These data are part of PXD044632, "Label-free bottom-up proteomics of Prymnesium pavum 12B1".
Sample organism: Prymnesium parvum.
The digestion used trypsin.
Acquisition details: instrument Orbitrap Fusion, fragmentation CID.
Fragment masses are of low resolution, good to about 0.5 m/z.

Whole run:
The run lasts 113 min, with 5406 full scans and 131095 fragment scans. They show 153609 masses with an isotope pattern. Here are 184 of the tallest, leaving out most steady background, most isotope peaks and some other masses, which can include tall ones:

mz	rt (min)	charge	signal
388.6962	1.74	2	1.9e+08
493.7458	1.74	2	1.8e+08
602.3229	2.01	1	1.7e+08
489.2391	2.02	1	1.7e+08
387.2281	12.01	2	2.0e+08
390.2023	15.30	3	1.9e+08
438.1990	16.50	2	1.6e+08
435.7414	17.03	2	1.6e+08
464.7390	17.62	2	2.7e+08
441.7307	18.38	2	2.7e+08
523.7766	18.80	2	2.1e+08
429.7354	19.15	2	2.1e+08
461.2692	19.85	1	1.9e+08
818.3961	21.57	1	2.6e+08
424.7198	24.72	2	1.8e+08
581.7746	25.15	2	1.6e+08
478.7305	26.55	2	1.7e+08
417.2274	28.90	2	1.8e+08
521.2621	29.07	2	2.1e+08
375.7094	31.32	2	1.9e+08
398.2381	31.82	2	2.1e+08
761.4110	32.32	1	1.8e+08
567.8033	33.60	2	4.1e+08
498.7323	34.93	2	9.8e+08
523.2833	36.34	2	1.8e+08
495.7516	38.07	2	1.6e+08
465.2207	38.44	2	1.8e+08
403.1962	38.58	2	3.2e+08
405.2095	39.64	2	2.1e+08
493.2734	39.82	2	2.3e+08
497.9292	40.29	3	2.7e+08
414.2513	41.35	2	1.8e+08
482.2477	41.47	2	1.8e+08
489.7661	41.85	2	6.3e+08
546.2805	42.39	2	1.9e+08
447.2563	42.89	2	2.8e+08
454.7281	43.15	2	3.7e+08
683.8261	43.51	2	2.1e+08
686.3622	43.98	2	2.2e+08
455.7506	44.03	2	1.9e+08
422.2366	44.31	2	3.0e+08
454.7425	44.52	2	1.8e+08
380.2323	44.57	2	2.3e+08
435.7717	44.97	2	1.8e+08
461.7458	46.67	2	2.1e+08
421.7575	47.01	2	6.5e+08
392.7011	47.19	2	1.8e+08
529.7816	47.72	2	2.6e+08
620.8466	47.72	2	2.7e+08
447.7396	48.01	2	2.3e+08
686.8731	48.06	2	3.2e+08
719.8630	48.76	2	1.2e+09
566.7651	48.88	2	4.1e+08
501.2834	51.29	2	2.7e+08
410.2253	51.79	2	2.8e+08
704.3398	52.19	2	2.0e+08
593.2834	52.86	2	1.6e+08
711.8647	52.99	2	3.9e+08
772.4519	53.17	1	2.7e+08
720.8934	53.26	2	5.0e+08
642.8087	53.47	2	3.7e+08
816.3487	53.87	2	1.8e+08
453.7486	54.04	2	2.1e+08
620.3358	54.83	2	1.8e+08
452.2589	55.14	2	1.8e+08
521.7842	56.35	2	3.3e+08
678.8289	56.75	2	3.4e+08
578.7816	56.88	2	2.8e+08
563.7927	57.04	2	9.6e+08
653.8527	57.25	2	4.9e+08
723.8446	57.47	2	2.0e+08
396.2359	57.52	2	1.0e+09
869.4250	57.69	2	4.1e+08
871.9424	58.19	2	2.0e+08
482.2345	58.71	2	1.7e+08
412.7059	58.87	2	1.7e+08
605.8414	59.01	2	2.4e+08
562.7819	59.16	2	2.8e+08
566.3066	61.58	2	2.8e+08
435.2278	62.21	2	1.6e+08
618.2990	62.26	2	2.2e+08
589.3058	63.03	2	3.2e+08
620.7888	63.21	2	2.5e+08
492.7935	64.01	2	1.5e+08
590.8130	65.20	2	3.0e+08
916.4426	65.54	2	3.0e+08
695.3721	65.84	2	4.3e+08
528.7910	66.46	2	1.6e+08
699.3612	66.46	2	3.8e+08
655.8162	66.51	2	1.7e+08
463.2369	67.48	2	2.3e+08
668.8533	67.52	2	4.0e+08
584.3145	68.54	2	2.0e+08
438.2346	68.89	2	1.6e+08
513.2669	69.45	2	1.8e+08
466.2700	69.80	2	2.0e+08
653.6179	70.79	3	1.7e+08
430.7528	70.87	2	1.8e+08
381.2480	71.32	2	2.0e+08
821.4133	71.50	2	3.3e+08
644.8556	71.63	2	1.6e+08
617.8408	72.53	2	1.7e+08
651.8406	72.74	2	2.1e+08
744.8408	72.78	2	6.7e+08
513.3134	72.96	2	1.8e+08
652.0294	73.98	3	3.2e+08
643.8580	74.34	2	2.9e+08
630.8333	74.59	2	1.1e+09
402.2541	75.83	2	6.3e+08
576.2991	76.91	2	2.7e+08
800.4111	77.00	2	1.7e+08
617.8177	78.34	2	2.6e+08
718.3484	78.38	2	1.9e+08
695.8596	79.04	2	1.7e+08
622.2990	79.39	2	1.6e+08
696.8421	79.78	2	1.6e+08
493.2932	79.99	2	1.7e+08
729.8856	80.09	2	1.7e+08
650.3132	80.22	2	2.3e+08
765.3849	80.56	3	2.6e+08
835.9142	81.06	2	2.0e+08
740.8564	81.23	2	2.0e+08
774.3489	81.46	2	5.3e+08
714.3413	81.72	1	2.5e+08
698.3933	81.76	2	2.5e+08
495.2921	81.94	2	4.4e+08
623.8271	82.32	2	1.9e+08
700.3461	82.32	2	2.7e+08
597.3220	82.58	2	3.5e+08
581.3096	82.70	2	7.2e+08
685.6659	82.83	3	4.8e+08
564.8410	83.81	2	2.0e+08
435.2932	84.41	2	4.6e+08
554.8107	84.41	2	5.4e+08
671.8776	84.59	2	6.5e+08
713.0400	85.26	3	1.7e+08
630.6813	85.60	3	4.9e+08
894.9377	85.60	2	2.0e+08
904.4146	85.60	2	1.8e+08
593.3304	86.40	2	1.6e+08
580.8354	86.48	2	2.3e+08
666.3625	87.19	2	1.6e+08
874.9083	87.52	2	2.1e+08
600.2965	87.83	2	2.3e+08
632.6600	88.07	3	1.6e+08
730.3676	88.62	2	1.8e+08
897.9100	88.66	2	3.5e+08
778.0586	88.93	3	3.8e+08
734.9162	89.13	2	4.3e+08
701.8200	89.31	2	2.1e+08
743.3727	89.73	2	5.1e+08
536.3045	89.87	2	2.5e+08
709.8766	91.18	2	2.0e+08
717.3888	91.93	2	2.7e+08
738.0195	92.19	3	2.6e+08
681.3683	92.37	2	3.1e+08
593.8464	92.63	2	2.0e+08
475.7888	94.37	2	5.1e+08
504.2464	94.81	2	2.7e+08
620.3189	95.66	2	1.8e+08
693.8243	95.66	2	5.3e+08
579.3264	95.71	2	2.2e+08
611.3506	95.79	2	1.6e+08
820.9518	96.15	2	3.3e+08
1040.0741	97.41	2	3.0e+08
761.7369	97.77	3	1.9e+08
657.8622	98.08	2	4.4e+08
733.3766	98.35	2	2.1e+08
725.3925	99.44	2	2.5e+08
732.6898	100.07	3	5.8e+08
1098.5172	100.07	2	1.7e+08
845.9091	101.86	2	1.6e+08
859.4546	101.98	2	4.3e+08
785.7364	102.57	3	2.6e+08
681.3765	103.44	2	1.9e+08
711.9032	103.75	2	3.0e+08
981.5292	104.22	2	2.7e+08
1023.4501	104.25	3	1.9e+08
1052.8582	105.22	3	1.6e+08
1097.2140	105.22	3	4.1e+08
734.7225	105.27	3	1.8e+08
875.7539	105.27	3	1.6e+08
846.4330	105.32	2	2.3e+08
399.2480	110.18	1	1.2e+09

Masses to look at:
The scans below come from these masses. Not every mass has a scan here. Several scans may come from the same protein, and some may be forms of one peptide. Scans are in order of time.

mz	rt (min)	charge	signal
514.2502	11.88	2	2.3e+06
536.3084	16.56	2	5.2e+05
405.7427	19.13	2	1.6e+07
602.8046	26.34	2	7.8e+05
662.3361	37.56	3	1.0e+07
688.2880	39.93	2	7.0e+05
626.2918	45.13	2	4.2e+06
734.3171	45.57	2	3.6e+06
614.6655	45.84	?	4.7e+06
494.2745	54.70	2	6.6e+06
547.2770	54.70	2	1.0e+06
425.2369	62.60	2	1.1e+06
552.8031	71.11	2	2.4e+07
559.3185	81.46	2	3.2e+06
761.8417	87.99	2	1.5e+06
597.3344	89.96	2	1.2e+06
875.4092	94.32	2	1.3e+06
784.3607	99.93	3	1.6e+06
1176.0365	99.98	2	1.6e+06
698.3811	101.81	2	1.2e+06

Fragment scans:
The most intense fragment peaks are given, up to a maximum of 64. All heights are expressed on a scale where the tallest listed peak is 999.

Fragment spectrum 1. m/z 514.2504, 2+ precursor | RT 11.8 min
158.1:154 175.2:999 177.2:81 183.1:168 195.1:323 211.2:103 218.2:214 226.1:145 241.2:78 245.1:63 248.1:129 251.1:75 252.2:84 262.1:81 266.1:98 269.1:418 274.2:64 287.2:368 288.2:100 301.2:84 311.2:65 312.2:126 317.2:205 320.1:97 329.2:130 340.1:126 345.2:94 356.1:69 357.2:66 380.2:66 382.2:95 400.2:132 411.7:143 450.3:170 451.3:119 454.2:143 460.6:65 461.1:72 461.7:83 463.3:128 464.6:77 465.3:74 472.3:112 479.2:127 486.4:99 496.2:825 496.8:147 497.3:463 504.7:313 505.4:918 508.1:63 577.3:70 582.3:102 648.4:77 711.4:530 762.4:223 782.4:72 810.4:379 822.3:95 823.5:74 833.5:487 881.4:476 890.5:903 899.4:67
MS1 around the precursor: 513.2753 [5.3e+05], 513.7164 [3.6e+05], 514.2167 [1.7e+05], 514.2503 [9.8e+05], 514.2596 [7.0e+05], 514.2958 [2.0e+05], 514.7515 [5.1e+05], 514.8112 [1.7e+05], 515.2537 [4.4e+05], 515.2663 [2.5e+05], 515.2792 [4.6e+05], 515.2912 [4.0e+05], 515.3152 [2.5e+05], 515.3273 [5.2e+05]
Assignments: b2-H2O = 177.2, b2 = 195.1, y2 = 218.2, b5²⁺ = 226.1, b3-H2O = 248.1, b3 = 266.1, y3 = 317.2, b4 = 380.2, p-H2O²⁺ = 505.4, y5 = 577.3, b6 = 582.3, y6 = 648.4, b7 = 711.4, y7 = 762.4, a8 = 782.4, b8 = 810.4, y8 = 833.5, b9 = 881.4, y9 = 890.5
What it could be: {"HGANAMEVAK": 0.99}
From: cystathionine gamma-lyase (AB1Y20_014400, A0AB34IG40)

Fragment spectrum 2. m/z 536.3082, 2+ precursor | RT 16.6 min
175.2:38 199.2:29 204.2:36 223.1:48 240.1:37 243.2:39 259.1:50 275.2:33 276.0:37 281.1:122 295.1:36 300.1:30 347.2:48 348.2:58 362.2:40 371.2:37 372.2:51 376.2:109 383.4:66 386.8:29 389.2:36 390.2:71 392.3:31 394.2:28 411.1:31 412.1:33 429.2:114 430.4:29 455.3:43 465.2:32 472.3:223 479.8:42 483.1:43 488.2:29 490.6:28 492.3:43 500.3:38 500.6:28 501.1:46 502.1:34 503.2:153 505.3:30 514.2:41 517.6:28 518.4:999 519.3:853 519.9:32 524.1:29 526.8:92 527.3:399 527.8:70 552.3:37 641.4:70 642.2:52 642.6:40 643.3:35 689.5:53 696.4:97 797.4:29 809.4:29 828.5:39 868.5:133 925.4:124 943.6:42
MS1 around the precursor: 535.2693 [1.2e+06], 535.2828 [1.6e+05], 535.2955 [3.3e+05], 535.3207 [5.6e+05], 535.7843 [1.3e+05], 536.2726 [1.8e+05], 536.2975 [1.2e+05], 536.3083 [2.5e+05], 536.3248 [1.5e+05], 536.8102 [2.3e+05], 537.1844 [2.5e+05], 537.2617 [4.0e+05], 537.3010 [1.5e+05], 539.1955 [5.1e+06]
Assignments: a2 = 199.2, y2 = 204.2, y3 = 275.2, y4 = 376.2, b3 = 383.4, y5 = 505.3, p-H2O²⁺ = 527.3, b6 = 696.4, b7 = 797.4, y8-NH3 = 828.5, b8 = 868.5, b9 = 925.4
What it could be: {"IIRPSETAGK": 0.99}
From: DNA-directed RNA polymerases I, II, and III subunit RPABC1 (AB1Y20_022096, A0AB34JG86)

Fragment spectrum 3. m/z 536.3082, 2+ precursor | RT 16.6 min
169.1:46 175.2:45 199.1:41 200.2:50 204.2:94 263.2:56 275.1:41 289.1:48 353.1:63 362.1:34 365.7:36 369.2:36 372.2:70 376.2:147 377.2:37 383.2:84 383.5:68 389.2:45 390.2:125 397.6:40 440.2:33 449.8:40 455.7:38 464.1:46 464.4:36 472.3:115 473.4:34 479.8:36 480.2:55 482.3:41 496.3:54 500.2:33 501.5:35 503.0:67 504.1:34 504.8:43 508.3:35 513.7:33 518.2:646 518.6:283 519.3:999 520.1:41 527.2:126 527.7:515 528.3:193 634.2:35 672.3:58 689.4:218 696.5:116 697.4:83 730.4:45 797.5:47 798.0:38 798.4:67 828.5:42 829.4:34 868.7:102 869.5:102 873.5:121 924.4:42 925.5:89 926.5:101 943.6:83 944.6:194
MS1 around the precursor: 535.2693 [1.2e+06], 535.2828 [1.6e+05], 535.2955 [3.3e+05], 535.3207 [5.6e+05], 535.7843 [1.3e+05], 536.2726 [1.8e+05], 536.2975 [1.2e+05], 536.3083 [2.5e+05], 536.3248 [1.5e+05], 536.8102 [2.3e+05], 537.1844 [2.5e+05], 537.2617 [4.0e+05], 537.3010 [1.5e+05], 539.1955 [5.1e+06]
The same precursor as scan 2 and at about the same time. Recurring here: that scan's b3, b6, b7, b8, b9, y2, y3 and y4.
Assignments: a2 = 199.1, y2 = 204.2, y3 = 275.1, y4 = 376.2, y4 isotope = 377.2, b3 = 383.2, p-H2O²⁺ = 527.7, y7-NH3 = 672.3, y7 = 689.4, b6 = 696.5, b7 = 797.5, y8-NH3 = 828.5, b8 = 868.7, b9 = 925.5
What it could be: {"IIRPSETAGK": 0.99}
From: DNA-directed RNA polymerases I, II, and III subunit RPABC1 (AB1Y20_022096, A0AB34JG86)

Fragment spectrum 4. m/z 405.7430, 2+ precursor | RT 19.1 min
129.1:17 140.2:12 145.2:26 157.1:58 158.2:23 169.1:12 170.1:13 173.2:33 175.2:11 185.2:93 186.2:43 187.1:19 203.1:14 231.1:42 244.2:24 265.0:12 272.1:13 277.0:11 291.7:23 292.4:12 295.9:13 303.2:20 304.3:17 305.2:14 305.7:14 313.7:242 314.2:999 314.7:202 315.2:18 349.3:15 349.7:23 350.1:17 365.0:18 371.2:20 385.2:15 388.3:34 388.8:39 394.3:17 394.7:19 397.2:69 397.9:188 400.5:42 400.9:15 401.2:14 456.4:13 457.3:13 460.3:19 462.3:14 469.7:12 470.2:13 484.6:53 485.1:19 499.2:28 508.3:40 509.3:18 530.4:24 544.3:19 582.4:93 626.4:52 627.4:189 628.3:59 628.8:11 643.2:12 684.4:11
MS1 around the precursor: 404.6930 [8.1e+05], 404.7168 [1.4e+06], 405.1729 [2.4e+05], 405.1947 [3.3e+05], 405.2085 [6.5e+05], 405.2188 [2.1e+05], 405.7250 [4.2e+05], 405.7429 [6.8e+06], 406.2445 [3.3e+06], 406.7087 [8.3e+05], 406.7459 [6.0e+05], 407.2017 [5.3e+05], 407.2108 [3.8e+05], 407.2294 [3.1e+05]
Assignments: no assignments
What it could be: no confident match

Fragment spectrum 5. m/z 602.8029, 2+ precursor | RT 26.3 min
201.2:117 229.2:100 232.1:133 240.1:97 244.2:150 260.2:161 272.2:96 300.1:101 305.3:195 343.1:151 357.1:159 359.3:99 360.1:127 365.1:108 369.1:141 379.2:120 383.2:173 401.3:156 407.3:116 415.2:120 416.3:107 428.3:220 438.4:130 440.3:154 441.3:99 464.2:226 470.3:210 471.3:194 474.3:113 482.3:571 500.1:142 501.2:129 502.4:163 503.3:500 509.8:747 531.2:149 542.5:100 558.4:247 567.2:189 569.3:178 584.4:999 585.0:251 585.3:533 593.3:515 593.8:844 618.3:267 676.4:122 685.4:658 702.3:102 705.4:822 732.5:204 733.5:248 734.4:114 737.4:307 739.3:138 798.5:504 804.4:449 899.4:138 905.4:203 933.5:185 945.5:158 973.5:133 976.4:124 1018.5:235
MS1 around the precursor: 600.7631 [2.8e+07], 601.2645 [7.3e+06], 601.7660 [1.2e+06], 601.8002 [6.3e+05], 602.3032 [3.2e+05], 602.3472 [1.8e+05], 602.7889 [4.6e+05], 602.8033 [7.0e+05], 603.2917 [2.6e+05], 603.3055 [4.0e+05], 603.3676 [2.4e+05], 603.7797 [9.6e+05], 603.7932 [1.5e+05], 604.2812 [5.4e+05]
Assignments: y2 = 232.1, b3 = 244.2, y3 = 369.1, a4 = 379.2, b4 = 407.3, y4 = 470.3, y9²⁺ = 509.8, p-H2O²⁺ = 593.8, y6 = 685.4, y7 = 798.5, b9 = 973.5, y9 = 1018.5
What it could be: {"SVGYLSQTHGR": 0.99}
From: Helicase ATP-binding domain-containing protein (AB1Y20_018555, A0AB34JNK0)

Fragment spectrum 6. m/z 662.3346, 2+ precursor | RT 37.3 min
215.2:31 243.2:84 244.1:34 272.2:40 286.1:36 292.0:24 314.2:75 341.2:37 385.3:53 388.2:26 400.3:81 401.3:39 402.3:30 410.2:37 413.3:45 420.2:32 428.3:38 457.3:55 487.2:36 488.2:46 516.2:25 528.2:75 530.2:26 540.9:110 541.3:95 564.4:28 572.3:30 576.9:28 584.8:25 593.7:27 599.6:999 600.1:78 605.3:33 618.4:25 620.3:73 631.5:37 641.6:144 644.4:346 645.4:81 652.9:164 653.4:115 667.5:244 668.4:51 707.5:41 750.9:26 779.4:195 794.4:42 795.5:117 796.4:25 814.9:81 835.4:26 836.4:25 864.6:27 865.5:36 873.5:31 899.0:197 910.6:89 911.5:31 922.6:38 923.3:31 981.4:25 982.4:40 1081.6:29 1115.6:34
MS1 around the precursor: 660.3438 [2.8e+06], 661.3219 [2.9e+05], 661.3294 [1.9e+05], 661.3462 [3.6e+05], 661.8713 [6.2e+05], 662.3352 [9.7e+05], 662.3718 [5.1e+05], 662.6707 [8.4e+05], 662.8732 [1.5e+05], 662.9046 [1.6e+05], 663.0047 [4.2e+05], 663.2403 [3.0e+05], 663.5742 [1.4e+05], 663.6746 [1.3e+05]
Assignments: y3-NH3 = 385.3, y4 = 530.2, b5 = 564.4, p-H2O²⁺ = 653.4, b7 = 794.4, y7 = 873.5, b8 = 922.6, y9 = 1115.6
What it could be: {"AHELLDDQQVR": 0.60, "another sequence or form": 0.40}
From: Uncharacterized protein (AB1Y20_015290, A0AB34K096), if the peptide is right

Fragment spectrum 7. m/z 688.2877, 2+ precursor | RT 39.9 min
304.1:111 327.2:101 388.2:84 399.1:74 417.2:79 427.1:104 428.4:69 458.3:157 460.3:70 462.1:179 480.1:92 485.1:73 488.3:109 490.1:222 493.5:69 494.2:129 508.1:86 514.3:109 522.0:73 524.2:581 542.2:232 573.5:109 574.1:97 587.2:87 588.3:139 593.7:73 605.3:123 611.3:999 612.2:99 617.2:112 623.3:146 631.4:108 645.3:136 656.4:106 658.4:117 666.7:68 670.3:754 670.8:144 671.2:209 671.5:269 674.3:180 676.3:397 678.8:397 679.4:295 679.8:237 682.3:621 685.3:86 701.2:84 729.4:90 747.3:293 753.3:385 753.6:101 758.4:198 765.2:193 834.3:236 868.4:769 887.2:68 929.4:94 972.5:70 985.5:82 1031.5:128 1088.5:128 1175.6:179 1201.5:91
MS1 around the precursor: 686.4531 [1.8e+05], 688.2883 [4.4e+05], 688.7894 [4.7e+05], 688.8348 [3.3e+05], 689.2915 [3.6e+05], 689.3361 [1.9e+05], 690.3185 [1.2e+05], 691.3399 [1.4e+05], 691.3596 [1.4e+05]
Assignments: y2 = 304.1, b4-H2O = 327.2, a5 = 480.1, b5-H2O = 490.1, b5 = 508.1, y4 = 524.2, y11²⁺ = 588.3, b6-H2O = 605.3, y5 = 611.3, y5 isotope = 612.2, b6 = 623.3, b7-H2O = 676.3, p-H2O²⁺ = 678.8, y6 = 682.3, b8-H2O = 747.3, y7 = 753.3, b8 = 765.2, b9-H2O = 834.3, y8 = 868.4, y9 = 1031.5, y10 = 1088.5, y11 = 1175.6, b12 = 1201.5
What it could be: {"EASGYDAASGYER": 0.99}
From: Uncharacterized protein (AB1Y20_012781, A0AB34IJT5)

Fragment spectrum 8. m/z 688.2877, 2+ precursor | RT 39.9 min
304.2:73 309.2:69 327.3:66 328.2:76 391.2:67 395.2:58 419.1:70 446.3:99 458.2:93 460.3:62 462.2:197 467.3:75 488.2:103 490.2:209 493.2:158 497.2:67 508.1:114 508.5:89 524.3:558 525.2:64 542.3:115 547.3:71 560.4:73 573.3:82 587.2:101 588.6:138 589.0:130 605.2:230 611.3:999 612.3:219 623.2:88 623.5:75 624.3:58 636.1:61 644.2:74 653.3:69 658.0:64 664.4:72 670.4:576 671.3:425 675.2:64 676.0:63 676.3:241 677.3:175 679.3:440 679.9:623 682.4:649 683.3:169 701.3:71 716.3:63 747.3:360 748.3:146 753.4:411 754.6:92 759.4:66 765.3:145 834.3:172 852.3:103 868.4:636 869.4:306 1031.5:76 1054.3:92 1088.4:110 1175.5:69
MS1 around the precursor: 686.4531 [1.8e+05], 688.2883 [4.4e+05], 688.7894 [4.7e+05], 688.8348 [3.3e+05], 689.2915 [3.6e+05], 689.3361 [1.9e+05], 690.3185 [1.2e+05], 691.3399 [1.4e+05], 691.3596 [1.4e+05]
The same precursor as scan 7 and at about the same time. Shared peaks include that scan's y5, y6, y7, y8, y9, y10, y11 and y11²⁺.
Assignments: y2 = 304.2, b4-H2O = 327.3, b4-NH3 = 328.2, y3 = 467.3, b5-H2O = 490.2, b5 = 508.1, y4 = 524.3, y4 isotope = 525.2, y11²⁺ = 588.6, b6-H2O = 605.2, y5 = 611.3, y5 isotope = 612.3, b6 = 623.2, y6-H2O = 664.4, b7-H2O = 676.3, p-H2O²⁺ = 679.3, y6 = 682.4, y6 isotope = 683.3, b8-H2O = 747.3, b8-H2O isotope = 748.3, y7 = 753.4, b8 = 765.3, b9-H2O = 834.3, b9 = 852.3, y8 = 868.4, y8 isotope = 869.4, y9 = 1031.5, y10 = 1088.4, y11 = 1175.5
What it could be: {"EASGYDAASGYER": 0.99}
From: Uncharacterized protein (AB1Y20_012781, A0AB34IJT5)

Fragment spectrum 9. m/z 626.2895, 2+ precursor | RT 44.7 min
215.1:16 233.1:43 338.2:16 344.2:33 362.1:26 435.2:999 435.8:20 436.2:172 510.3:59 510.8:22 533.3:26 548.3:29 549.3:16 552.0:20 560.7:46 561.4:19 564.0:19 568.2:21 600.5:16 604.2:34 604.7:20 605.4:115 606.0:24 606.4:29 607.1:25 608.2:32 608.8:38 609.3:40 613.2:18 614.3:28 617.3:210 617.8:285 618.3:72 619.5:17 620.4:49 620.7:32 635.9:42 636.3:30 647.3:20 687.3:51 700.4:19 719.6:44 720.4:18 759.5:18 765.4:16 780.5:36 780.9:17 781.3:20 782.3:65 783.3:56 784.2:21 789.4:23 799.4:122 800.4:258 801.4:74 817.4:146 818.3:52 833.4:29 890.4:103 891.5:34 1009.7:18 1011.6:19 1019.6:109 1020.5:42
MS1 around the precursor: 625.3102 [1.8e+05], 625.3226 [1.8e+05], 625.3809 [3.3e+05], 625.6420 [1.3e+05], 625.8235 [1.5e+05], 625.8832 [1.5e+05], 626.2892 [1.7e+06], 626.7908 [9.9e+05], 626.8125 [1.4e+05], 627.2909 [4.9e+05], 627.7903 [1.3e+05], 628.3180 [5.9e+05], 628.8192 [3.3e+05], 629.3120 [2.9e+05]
Assignments: b2 = 233.1, y2 = 338.2, b3-H2O = 344.2, b3 = 362.1, y3 = 435.2, y9²⁺ = 510.3, b5 = 533.3, y4 = 548.3, y5 = 605.4, p-H2O²⁺ = 617.3, b6 = 647.3, b7-NH3 = 687.3, y6 = 719.6, a8 = 789.4, b8-H2O = 799.4, b8-NH3 = 800.4, b8-NH3 isotope = 801.4, b8 = 817.4, b8 isotope = 818.3, y7 = 833.4, y8 = 890.4, y8 isotope = 891.5, y9 = 1019.6, y9 isotope = 1020.5
What it could be: {"MTEGNNGLPYR": 0.99}
From: Peptidase M20 dimerisation domain-containing protein (AB1Y20_011787, A0AB34IKZ5)

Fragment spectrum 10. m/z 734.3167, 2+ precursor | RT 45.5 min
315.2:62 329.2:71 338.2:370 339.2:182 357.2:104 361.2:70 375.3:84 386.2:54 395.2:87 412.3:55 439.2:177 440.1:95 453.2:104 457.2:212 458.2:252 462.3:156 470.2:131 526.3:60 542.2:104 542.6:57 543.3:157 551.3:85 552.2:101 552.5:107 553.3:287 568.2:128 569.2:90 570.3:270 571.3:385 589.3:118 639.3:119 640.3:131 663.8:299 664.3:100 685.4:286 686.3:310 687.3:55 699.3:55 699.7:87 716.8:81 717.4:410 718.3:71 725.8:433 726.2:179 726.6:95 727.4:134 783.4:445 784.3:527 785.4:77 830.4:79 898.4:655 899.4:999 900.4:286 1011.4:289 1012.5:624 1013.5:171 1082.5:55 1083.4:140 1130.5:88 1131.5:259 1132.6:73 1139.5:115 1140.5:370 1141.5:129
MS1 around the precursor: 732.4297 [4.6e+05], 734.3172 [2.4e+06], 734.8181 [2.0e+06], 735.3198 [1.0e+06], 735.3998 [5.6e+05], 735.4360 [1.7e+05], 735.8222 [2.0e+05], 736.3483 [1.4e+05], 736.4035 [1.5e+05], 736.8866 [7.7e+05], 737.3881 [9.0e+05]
Assignments: b4 = 329.2, y2 = 338.2, b5 = 386.2, b6-H2O = 439.2, y3 = 453.2, b6 = 457.2, y4 = 568.2, b7 = 570.3, y5 = 639.3, b8 = 685.4, y6 = 726.2, y7 = 783.4, y8 = 898.4, y9 = 1011.4, y10 = 1082.5, b13 = 1130.5, y11 = 1139.5
What it could be: {"AAGEGAIDGSADDYR": 0.99}
From: Right handed beta helix domain-containing protein (AB1Y20_006368, A0AB34J4X1)

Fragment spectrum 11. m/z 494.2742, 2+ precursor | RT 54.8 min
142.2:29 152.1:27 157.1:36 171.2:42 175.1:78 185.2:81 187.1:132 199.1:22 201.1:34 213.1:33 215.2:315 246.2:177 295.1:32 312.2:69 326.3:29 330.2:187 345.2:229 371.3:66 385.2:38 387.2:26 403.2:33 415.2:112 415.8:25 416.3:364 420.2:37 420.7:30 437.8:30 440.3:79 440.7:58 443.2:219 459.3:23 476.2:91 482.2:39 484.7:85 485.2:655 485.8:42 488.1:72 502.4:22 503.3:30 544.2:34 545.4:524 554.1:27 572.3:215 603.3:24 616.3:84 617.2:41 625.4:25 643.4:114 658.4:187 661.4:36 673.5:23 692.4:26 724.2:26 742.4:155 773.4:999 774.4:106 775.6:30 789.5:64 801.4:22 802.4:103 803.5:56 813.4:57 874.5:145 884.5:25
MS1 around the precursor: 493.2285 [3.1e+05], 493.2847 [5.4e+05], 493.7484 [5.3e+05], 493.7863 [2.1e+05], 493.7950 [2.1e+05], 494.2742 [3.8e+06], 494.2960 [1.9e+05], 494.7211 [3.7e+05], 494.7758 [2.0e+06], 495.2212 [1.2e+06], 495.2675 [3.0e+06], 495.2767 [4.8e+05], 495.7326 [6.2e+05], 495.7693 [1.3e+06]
Assignments: y1-H2O = 157.1, y1 = 175.1, a2 = 187.1, b2 = 215.2, y2 = 246.2, b3-H2O = 312.2, b3 = 330.2, y3 = 345.2, y7²⁺ = 387.2, y4 = 416.3, y8²⁺ = 437.8, b4 = 443.2, p-H2O²⁺ = 485.2, y5 = 545.4, b5 = 572.3, b6-H2O = 625.4, b6 = 643.4, y6 = 658.4, b7 = 742.4, y7 = 773.4, y7 isotope = 774.4, b8 = 813.4, y8 = 874.5
What it could be: {"LTDLEAVAR": 0.99}
From: cystathionine gamma-lyase (AB1Y20_014400, A0AB34IG40)

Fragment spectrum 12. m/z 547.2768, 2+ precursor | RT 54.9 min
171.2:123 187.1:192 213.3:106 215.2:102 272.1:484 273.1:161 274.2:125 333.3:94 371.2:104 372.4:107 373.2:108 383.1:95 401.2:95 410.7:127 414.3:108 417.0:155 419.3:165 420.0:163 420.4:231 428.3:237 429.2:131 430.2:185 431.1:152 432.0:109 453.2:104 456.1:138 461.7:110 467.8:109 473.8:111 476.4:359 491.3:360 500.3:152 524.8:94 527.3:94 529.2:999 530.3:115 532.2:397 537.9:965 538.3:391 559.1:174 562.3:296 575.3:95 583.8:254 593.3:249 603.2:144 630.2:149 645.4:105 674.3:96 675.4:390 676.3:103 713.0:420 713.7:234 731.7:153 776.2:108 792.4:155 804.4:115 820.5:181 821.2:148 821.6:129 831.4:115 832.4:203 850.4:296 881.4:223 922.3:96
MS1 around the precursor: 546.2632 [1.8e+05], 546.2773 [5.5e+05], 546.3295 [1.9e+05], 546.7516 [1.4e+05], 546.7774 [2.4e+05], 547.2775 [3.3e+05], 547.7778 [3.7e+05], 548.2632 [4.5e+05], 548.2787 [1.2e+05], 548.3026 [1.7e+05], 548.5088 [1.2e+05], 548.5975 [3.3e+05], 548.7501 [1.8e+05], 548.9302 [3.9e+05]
Assignments: y2-NH3 = 187.1, b3-H2O = 272.1, y3 = 333.3, b4-H2O = 401.2, b4 = 419.3, y4 = 420.4, y9²⁺ = 476.4, y5 = 491.3, b5 = 532.2, p-H2O²⁺ = 537.9, y6 = 562.3, b6 = 603.2, b7 = 674.3, y7 = 675.4, y7 isotope = 676.3, y8 = 804.4
What it could be: {"AAFELAASEGK": 0.99}
From: Uncharacterized protein (AB1Y20_022481, A0AB34JJN7)

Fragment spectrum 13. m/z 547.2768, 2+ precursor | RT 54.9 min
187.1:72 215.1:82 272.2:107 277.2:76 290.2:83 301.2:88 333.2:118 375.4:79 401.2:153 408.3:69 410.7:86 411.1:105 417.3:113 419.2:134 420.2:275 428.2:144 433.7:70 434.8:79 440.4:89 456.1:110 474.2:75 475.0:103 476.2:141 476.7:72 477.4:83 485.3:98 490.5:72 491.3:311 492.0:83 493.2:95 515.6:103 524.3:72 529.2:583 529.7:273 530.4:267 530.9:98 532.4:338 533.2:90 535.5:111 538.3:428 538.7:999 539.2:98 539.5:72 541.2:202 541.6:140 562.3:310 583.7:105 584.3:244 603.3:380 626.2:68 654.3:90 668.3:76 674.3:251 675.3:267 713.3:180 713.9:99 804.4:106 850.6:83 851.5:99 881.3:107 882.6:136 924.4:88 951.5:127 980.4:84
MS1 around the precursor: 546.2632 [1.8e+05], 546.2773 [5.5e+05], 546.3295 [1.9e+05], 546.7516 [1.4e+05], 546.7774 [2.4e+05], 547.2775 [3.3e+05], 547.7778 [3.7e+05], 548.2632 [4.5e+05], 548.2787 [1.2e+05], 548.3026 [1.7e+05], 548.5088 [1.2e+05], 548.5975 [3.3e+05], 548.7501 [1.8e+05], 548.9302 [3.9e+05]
Same precursor as scan 12 and at about the same time. Recurring here: scan 12's b6, b7, y3, y4, y5, y6, y7 and y8.
Assignments: y2-NH3 = 187.1, b3-H2O = 272.2, b3 = 290.2, y3 = 333.2, b4-H2O = 401.2, b4 = 419.2, y4 = 420.2, y5-NH3 = 474.2, y5 = 491.3, b5 = 532.4, b5 isotope = 533.2, p-H2O²⁺ = 538.7, y6 = 562.3, b6 = 603.3, b7 = 674.3, y7 = 675.3, y8 = 804.4, y9 = 951.5
What it could be: {"AAFELAASEGK": 0.99}
From: Uncharacterized protein (AB1Y20_022481, A0AB34JJN7)

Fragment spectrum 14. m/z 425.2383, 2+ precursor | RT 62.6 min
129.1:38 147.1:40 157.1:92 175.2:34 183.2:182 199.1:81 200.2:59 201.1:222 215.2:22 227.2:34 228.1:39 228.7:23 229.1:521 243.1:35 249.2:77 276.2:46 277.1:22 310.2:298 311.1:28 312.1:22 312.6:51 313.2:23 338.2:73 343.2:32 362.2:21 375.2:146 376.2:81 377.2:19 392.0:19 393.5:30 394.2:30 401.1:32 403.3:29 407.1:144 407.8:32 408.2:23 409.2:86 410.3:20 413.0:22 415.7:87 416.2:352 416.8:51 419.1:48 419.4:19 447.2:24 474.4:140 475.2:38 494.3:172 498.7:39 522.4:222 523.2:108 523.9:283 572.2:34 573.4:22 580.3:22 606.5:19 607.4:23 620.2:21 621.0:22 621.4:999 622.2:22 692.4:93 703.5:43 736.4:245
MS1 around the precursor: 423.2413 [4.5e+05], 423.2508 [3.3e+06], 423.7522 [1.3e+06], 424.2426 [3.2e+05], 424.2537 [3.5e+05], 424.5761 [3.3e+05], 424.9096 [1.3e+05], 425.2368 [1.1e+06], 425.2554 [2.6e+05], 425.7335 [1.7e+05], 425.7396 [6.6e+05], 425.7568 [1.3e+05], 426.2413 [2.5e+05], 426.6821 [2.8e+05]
Assignments: y1-H2O = 129.1, y1 = 147.1, a2 = 201.1, b2 = 229.1, y2 = 276.2, y3 = 375.2, b3 = 376.2, b3 isotope = 377.2, p-H2O²⁺ = 416.2, y4 = 474.4, y5 = 621.4, b6 = 703.5, y6 = 736.4
What it could be: {"LDFVVEK": 0.99}
From: Uncharacterized protein (AB1Y20_012781, A0AB34IJT5)

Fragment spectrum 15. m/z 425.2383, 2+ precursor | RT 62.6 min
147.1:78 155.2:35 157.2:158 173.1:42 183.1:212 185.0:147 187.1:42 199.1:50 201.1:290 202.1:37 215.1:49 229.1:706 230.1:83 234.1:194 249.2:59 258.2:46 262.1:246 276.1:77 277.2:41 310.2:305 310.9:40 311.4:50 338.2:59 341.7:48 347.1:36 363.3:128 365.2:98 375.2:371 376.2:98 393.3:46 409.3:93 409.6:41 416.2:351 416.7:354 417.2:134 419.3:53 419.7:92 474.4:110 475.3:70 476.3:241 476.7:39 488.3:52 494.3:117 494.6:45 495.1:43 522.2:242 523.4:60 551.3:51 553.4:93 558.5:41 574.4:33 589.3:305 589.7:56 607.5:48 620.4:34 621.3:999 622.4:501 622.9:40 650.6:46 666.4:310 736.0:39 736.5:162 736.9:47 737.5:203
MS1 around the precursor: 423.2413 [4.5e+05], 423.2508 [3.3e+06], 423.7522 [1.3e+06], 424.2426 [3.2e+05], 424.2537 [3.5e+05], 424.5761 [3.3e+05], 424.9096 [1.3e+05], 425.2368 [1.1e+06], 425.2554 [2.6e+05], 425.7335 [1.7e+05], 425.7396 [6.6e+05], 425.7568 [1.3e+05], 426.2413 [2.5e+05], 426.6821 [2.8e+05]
The same precursor as scan 14 and at about the same time. The peaks in common include that scan's b2, b3, y1, y2, y3, y4, y5 and y6.
Assignments: y1 = 147.1, a2 = 201.1, b2 = 229.1, y2-H2O = 258.2, y2 = 276.1, y3 = 375.2, b3 = 376.2, p-H2O²⁺ = 416.2, y4 = 474.4, b4 = 475.3, b5 = 574.4, y5 = 621.3, y5 isotope = 622.4, y6 = 736.5
What it could be: {"LDFVVEK": 0.99}
From: Uncharacterized protein (AB1Y20_012781, A0AB34IJT5)

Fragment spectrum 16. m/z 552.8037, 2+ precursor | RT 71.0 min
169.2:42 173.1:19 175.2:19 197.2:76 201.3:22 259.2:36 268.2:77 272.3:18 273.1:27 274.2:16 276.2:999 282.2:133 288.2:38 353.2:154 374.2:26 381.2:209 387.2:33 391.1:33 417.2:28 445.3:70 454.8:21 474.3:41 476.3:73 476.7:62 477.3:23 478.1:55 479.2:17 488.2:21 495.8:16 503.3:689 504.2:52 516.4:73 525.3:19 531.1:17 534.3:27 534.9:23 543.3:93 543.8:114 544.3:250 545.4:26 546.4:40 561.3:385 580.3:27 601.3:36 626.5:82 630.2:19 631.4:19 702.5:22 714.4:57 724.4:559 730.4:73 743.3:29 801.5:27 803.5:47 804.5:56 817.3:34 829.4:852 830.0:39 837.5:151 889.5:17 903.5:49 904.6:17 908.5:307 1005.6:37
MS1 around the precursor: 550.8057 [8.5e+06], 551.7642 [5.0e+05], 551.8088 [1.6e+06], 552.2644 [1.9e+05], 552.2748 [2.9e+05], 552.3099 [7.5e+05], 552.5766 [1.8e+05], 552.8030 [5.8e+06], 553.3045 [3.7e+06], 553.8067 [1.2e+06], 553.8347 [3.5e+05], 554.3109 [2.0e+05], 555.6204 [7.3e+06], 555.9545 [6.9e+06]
Assignments: y1 = 175.2, b2-NH3 = 259.2, b2 = 276.2, p-H2O²⁺ = 543.8, b7 = 801.5, y7 = 829.4
What it could be: {"FQVLEIAER": 0.30, "another sequence or form": 0.70}
From: Ion transport domain-containing protein (AB1Y20_011293, A0AB34IP70), if the peptide is right

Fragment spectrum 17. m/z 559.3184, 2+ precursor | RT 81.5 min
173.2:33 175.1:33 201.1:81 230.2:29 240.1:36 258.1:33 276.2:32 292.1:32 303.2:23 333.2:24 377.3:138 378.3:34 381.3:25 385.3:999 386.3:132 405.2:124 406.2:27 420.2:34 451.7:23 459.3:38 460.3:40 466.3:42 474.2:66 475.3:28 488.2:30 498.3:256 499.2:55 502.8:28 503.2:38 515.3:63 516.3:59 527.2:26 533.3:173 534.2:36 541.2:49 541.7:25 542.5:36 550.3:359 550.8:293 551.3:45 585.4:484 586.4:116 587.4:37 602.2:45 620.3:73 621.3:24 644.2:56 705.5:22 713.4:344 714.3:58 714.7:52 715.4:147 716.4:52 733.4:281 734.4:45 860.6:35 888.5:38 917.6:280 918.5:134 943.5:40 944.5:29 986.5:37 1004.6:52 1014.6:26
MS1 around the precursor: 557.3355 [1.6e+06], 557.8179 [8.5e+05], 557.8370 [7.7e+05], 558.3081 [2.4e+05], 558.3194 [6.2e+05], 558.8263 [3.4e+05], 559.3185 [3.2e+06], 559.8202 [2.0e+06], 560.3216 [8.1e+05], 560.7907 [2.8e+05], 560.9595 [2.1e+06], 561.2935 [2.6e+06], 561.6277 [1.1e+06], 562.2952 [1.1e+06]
Assignments: a2 = 173.2, y1 = 175.1, b2 = 201.1, a3 = 230.2, b3-H2O = 240.1, b3 = 258.1, a4 = 377.3, y3 = 385.3, y3 isotope = 386.3, b4 = 405.2, b4 isotope = 406.2, y8²⁺ = 459.3, y4 = 498.3, y4 isotope = 499.2, y9²⁺ = 502.8, b5-H2O = 515.3, b5 = 533.3, b5 isotope = 534.2, p-H2O²⁺ = 550.3, y5 = 585.4, y5 isotope = 586.4, b6 = 620.3, b6 isotope = 621.3, a7 = 705.5, y6 = 713.4, y6 isotope = 714.3, b7-H2O = 715.4, b7 = 733.4, b7 isotope = 734.4, y7 = 860.6, y8 = 917.6, y8 isotope = 918.5, b9 = 943.5, b9 isotope = 944.5, y9-H2O = 986.5, y9 = 1004.6
What it could be: {"LSGFQSLPLR": 0.99}
From: Uncharacterized protein (AB1Y20_011097, A0AB34INB8)

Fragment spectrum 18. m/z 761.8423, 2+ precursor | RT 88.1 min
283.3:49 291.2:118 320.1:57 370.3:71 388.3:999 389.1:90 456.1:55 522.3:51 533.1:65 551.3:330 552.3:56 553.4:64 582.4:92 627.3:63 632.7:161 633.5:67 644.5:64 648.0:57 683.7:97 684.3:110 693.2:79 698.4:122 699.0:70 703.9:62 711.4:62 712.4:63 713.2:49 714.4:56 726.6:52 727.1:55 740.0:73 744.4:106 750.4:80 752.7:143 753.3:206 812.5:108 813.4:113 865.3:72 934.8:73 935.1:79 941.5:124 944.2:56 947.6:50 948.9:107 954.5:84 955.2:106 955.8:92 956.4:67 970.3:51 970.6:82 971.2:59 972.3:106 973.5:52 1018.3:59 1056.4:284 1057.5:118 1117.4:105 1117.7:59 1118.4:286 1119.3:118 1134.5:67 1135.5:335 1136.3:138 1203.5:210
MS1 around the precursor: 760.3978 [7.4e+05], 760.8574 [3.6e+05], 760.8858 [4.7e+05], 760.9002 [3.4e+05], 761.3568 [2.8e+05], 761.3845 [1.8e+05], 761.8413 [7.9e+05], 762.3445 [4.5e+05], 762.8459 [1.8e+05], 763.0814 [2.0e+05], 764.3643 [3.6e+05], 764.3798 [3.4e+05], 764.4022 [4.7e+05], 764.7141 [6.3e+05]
Assignments: y3 = 291.2, b3 = 320.1, y4-H2O = 370.3, y4 = 388.3, y4 isotope = 389.1, y5 = 551.3, y5 isotope = 552.3, b5 = 582.4, y6 = 698.4, b6 = 711.4, y12²⁺ = 712.4, p-H2O²⁺ = 752.7, y7 = 812.5, y8 = 941.5, b8-H2O = 954.5, b8 = 972.3, b8 isotope = 973.5, y9 = 1056.4, y9 isotope = 1057.5, b9-NH3 = 1118.4, b9-NH3 isotope = 1119.3, b9 = 1135.5, b9 isotope = 1136.3, y10 = 1203.5
What it could be: {"VGYFDENFYPSGK": 0.99}
From: Uncharacterized protein (AB1Y20_011097, A0AB34INB8)

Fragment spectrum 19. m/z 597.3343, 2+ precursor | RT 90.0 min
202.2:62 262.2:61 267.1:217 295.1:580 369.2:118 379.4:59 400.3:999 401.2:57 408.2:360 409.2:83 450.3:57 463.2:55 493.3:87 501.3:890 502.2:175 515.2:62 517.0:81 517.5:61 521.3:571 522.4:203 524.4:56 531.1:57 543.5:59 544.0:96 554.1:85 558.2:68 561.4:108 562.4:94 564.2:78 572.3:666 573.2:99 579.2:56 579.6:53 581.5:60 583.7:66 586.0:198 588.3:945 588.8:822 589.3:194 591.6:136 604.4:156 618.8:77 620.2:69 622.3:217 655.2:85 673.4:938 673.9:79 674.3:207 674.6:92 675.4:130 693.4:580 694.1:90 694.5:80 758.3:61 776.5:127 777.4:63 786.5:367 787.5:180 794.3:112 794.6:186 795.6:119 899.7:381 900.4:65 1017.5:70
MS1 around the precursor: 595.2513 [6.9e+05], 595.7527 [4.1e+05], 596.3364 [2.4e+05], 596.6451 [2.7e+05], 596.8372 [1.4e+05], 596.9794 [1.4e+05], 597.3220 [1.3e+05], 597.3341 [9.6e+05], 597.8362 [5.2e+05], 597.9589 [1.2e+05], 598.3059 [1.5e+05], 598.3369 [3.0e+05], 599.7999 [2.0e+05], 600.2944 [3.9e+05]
Assignments: a2 = 267.1, b2 = 295.1, y3 = 400.3, y3 isotope = 401.2, b3 = 408.2, b3 isotope = 409.2, y8²⁺ = 450.3, a4 = 493.3, y4 = 501.3, y4 isotope = 502.2, b4 = 521.3, b4 isotope = 522.4, y5 = 572.3, y5 isotope = 573.2, p-H2O²⁺ = 588.3, b5-H2O = 604.4, b5 = 622.3, y6 = 673.4, b6 = 693.4, b7-H2O = 776.5, y7 = 786.5, y7 isotope = 787.5, b7 = 794.6, b7 isotope = 795.6, y8 = 899.7
What it could be: {"FFLLTATPQR": 0.99}
From: Helicase ATP-binding domain-containing protein (AB1Y20_018555, A0AB34JNK0)

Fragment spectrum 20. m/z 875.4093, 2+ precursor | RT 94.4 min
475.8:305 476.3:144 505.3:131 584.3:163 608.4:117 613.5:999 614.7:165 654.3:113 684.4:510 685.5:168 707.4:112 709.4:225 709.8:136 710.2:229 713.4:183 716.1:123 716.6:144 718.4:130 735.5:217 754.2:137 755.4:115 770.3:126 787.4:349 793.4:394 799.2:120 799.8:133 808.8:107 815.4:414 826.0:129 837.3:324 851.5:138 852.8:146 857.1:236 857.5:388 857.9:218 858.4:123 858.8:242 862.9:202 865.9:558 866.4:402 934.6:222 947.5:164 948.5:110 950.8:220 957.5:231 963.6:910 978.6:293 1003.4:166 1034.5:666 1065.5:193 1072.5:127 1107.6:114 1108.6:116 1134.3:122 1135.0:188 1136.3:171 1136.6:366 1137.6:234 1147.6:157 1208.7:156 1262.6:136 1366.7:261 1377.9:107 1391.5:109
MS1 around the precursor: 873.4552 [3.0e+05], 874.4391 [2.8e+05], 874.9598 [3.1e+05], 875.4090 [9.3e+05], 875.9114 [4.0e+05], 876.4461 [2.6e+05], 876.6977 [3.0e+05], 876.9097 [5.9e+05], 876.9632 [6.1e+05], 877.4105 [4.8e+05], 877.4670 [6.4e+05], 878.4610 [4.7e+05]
Assignments: b8 = 787.4, y7 = 793.4, p-H2O²⁺ = 865.9, b10 = 957.5, y9 = 963.6, y10 = 1034.5, b11 = 1072.5, y11 = 1147.6, y12 = 1262.6
What it could be: {"ASDVDDIAGIDMIEASK": 0.90}
From: Uncharacterized protein (AB1Y20_011097, A0AB34INB8)

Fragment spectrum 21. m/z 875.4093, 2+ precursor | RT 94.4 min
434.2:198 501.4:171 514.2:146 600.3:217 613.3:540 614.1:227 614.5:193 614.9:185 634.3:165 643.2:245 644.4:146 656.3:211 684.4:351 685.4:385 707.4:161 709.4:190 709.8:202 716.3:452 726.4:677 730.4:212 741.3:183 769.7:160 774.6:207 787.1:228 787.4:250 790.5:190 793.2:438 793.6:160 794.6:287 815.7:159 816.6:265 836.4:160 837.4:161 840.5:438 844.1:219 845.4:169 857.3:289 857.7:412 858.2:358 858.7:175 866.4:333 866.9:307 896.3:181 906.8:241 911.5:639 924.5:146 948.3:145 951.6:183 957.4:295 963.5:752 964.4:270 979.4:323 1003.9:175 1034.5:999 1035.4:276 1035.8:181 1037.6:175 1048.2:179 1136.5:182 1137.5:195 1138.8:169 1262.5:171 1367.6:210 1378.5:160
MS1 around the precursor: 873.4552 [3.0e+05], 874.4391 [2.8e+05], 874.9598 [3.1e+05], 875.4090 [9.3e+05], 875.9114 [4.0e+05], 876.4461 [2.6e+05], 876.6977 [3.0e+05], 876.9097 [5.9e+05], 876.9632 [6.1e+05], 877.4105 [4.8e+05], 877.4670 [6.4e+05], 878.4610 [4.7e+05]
Same precursor as scan 20 and at about the same time. Recurring here: scan 20's b8, b10, y7, y9, y10 and y12.
Assignments: y4 = 434.2, b7 = 716.3, b8 = 787.4, y7 = 793.2, p-H2O²⁺ = 866.4, b10 = 957.4, y9 = 963.5, y9 isotope = 964.4, y10 = 1034.5, y10 isotope = 1035.4, y12 = 1262.5
What it could be: {"ASDVDDIAGIDMIEASK": 0.90}
From: Uncharacterized protein (AB1Y20_011097, A0AB34INB8)

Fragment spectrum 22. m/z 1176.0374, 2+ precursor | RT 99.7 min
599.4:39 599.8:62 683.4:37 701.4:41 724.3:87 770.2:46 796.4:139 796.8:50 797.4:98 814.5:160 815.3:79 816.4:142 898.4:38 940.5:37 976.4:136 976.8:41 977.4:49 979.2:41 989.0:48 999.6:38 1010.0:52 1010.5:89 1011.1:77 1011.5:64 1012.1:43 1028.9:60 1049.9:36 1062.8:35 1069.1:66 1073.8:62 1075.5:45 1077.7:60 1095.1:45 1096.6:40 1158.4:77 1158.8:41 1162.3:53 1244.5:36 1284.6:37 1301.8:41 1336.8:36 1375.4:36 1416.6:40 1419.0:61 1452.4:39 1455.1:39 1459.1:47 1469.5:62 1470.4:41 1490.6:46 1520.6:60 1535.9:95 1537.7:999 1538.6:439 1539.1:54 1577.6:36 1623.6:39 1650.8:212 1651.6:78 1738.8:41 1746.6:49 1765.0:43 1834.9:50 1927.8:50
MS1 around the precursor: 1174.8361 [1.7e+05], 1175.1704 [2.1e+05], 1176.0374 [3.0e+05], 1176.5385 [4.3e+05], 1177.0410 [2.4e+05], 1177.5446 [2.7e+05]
Assignments: b6-H2O = 683.4, b7-H2O = 796.4, b7 = 814.5, b7 isotope = 815.3, y7 = 816.4, y8 = 976.4, y9 = 1075.5, b10-NH3 = 1096.6, y13-NH3 = 1520.6, b13 = 1535.9, y13 = 1537.7, y13 isotope = 1538.6, y14 = 1650.8, y14 isotope = 1651.6
What it could be: {"NTPFQLLPDSYVC(+57.02)PNC(+57.02)NSPK": 0.90}
From: Rubredoxin-like domain-containing protein (AB1Y20_002042, A0AB34JA32)

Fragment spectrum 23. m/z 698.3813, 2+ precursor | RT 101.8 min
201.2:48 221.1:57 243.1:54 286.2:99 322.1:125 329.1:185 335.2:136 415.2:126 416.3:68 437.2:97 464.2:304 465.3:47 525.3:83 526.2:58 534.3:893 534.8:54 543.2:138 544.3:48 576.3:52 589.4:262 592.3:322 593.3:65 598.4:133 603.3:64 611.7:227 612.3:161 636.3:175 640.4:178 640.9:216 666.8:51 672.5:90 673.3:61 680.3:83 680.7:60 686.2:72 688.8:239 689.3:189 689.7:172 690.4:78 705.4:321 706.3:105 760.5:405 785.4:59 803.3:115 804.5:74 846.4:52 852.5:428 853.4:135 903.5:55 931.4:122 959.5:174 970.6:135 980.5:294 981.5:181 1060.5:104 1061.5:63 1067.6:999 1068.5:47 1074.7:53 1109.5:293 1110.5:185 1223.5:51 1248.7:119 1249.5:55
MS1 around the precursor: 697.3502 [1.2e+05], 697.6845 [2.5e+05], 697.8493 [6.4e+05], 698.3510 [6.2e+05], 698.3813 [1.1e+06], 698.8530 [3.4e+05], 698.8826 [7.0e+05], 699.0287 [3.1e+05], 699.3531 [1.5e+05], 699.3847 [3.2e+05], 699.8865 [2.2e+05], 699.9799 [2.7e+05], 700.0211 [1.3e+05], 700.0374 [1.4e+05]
Assignments: b2 = 201.2, y2 = 322.1, b3 = 329.1, y3 = 437.2, y9-H2O²⁺ = 525.3, y9²⁺ = 534.3, y10-H2O²⁺ = 589.4, y10²⁺ = 598.4, b6 = 636.3, p-H2O²⁺ = 689.3, a7 = 705.4, y6 = 760.5, b8 = 846.4, b9 = 959.5, y8 = 970.6, y9 = 1067.6, y9 isotope = 1068.5, b10 = 1074.7
What it could be: {"AEQPPLPLIDFR": 0.99}
From: Alpha-L-arabinofuranosidase B catalytic domain-containing protein (AB1Y20_010011, A0AB34K366)

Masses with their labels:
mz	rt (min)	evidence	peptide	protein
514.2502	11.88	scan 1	HGANAMEVAK	cystathionine gamma-lyase (A0AB34IG40)
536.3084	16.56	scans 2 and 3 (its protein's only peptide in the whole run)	IIRPSETAGK	DNA-directed RNA polymerases I, II, and III subunit RPABC1 (A0AB34JG86) (rests on one peptide)
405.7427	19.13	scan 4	unknown	-
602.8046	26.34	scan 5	SVGYLSQTHGR	Helicase ATP-binding domain-containing protein (A0AB34JNK0)
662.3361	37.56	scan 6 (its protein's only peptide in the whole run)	AHELLDDQQVR (uncertain)	Uncharacterized protein (A0AB34K096), if the peptide is right (rests on one peptide)
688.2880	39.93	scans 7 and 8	EASGYDAASGYER	Uncharacterized protein (A0AB34IJT5)
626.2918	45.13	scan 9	MTEGNNGLPYR	Peptidase M20 dimerisation domain-containing protein (A0AB34IKZ5)
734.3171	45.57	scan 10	AAGEGAIDGSADDYR	Right handed beta helix domain-containing protein (A0AB34J4X1)
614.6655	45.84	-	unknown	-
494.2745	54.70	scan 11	LTDLEAVAR	cystathionine gamma-lyase (A0AB34IG40)
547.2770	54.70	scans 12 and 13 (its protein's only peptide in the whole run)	AAFELAASEGK	Uncharacterized protein (A0AB34JJN7) (rests on one peptide)
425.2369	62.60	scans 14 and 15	LDFVVEK	Uncharacterized protein (A0AB34IJT5)
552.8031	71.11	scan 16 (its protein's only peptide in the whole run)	FQVLEIAER (only a guess)	Ion transport domain-containing protein (A0AB34IP70), if the peptide is right (rests on one peptide)
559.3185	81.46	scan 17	LSGFQSLPLR	Uncharacterized protein (A0AB34INB8)
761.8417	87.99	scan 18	VGYFDENFYPSGK	Uncharacterized protein (A0AB34INB8)
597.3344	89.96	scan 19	FFLLTATPQR	Helicase ATP-binding domain-containing protein (A0AB34JNK0)
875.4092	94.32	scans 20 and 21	ASDVDDIAGIDMIEASK	Uncharacterized protein (A0AB34INB8)
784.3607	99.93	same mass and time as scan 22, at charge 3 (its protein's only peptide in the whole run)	NTPFQLLPDSYVC(+57.02)PNC(+57.02)NSPK	Rubredoxin-like domain-containing protein (A0AB34JA32) (rests on one peptide)
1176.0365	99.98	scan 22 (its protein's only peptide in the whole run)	NTPFQLLPDSYVC(+57.02)PNC(+57.02)NSPK	Rubredoxin-like domain-containing protein (A0AB34JA32) (rests on one peptide)
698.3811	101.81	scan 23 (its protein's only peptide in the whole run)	AEQPPLPLIDFR	Alpha-L-arabinofuranosidase B catalytic domain-containing protein (A0AB34K366) (rests on one peptide)

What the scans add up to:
- Scans 1 and 11: 2 peptides of cystathionine gamma-lyase (AB1Y20_014400, A0AB34IG40). These scans cover residues 251-259 and 360-369 of its 507 residues.
- Scans 5 and 19: 2 peptides of Helicase ATP-binding domain-containing protein (AB1Y20_018555, A0AB34JNK0). These scans cover residues 303-312 and 455-465 of its 845 residues.
- Scans 7, 8, 14 and 15: 2 peptides of Uncharacterized protein (AB1Y20_012781, A0AB34IJT5). These scans cover residues 478-484 and 1028-1040 of its 1175 residues.
- Scans 17, 18, 20 and 21: 3 peptides of Uncharacterized protein (AB1Y20_011097, A0AB34INB8). These scans cover residues 218-230, 241-250 and 257-273 of its 359 residues.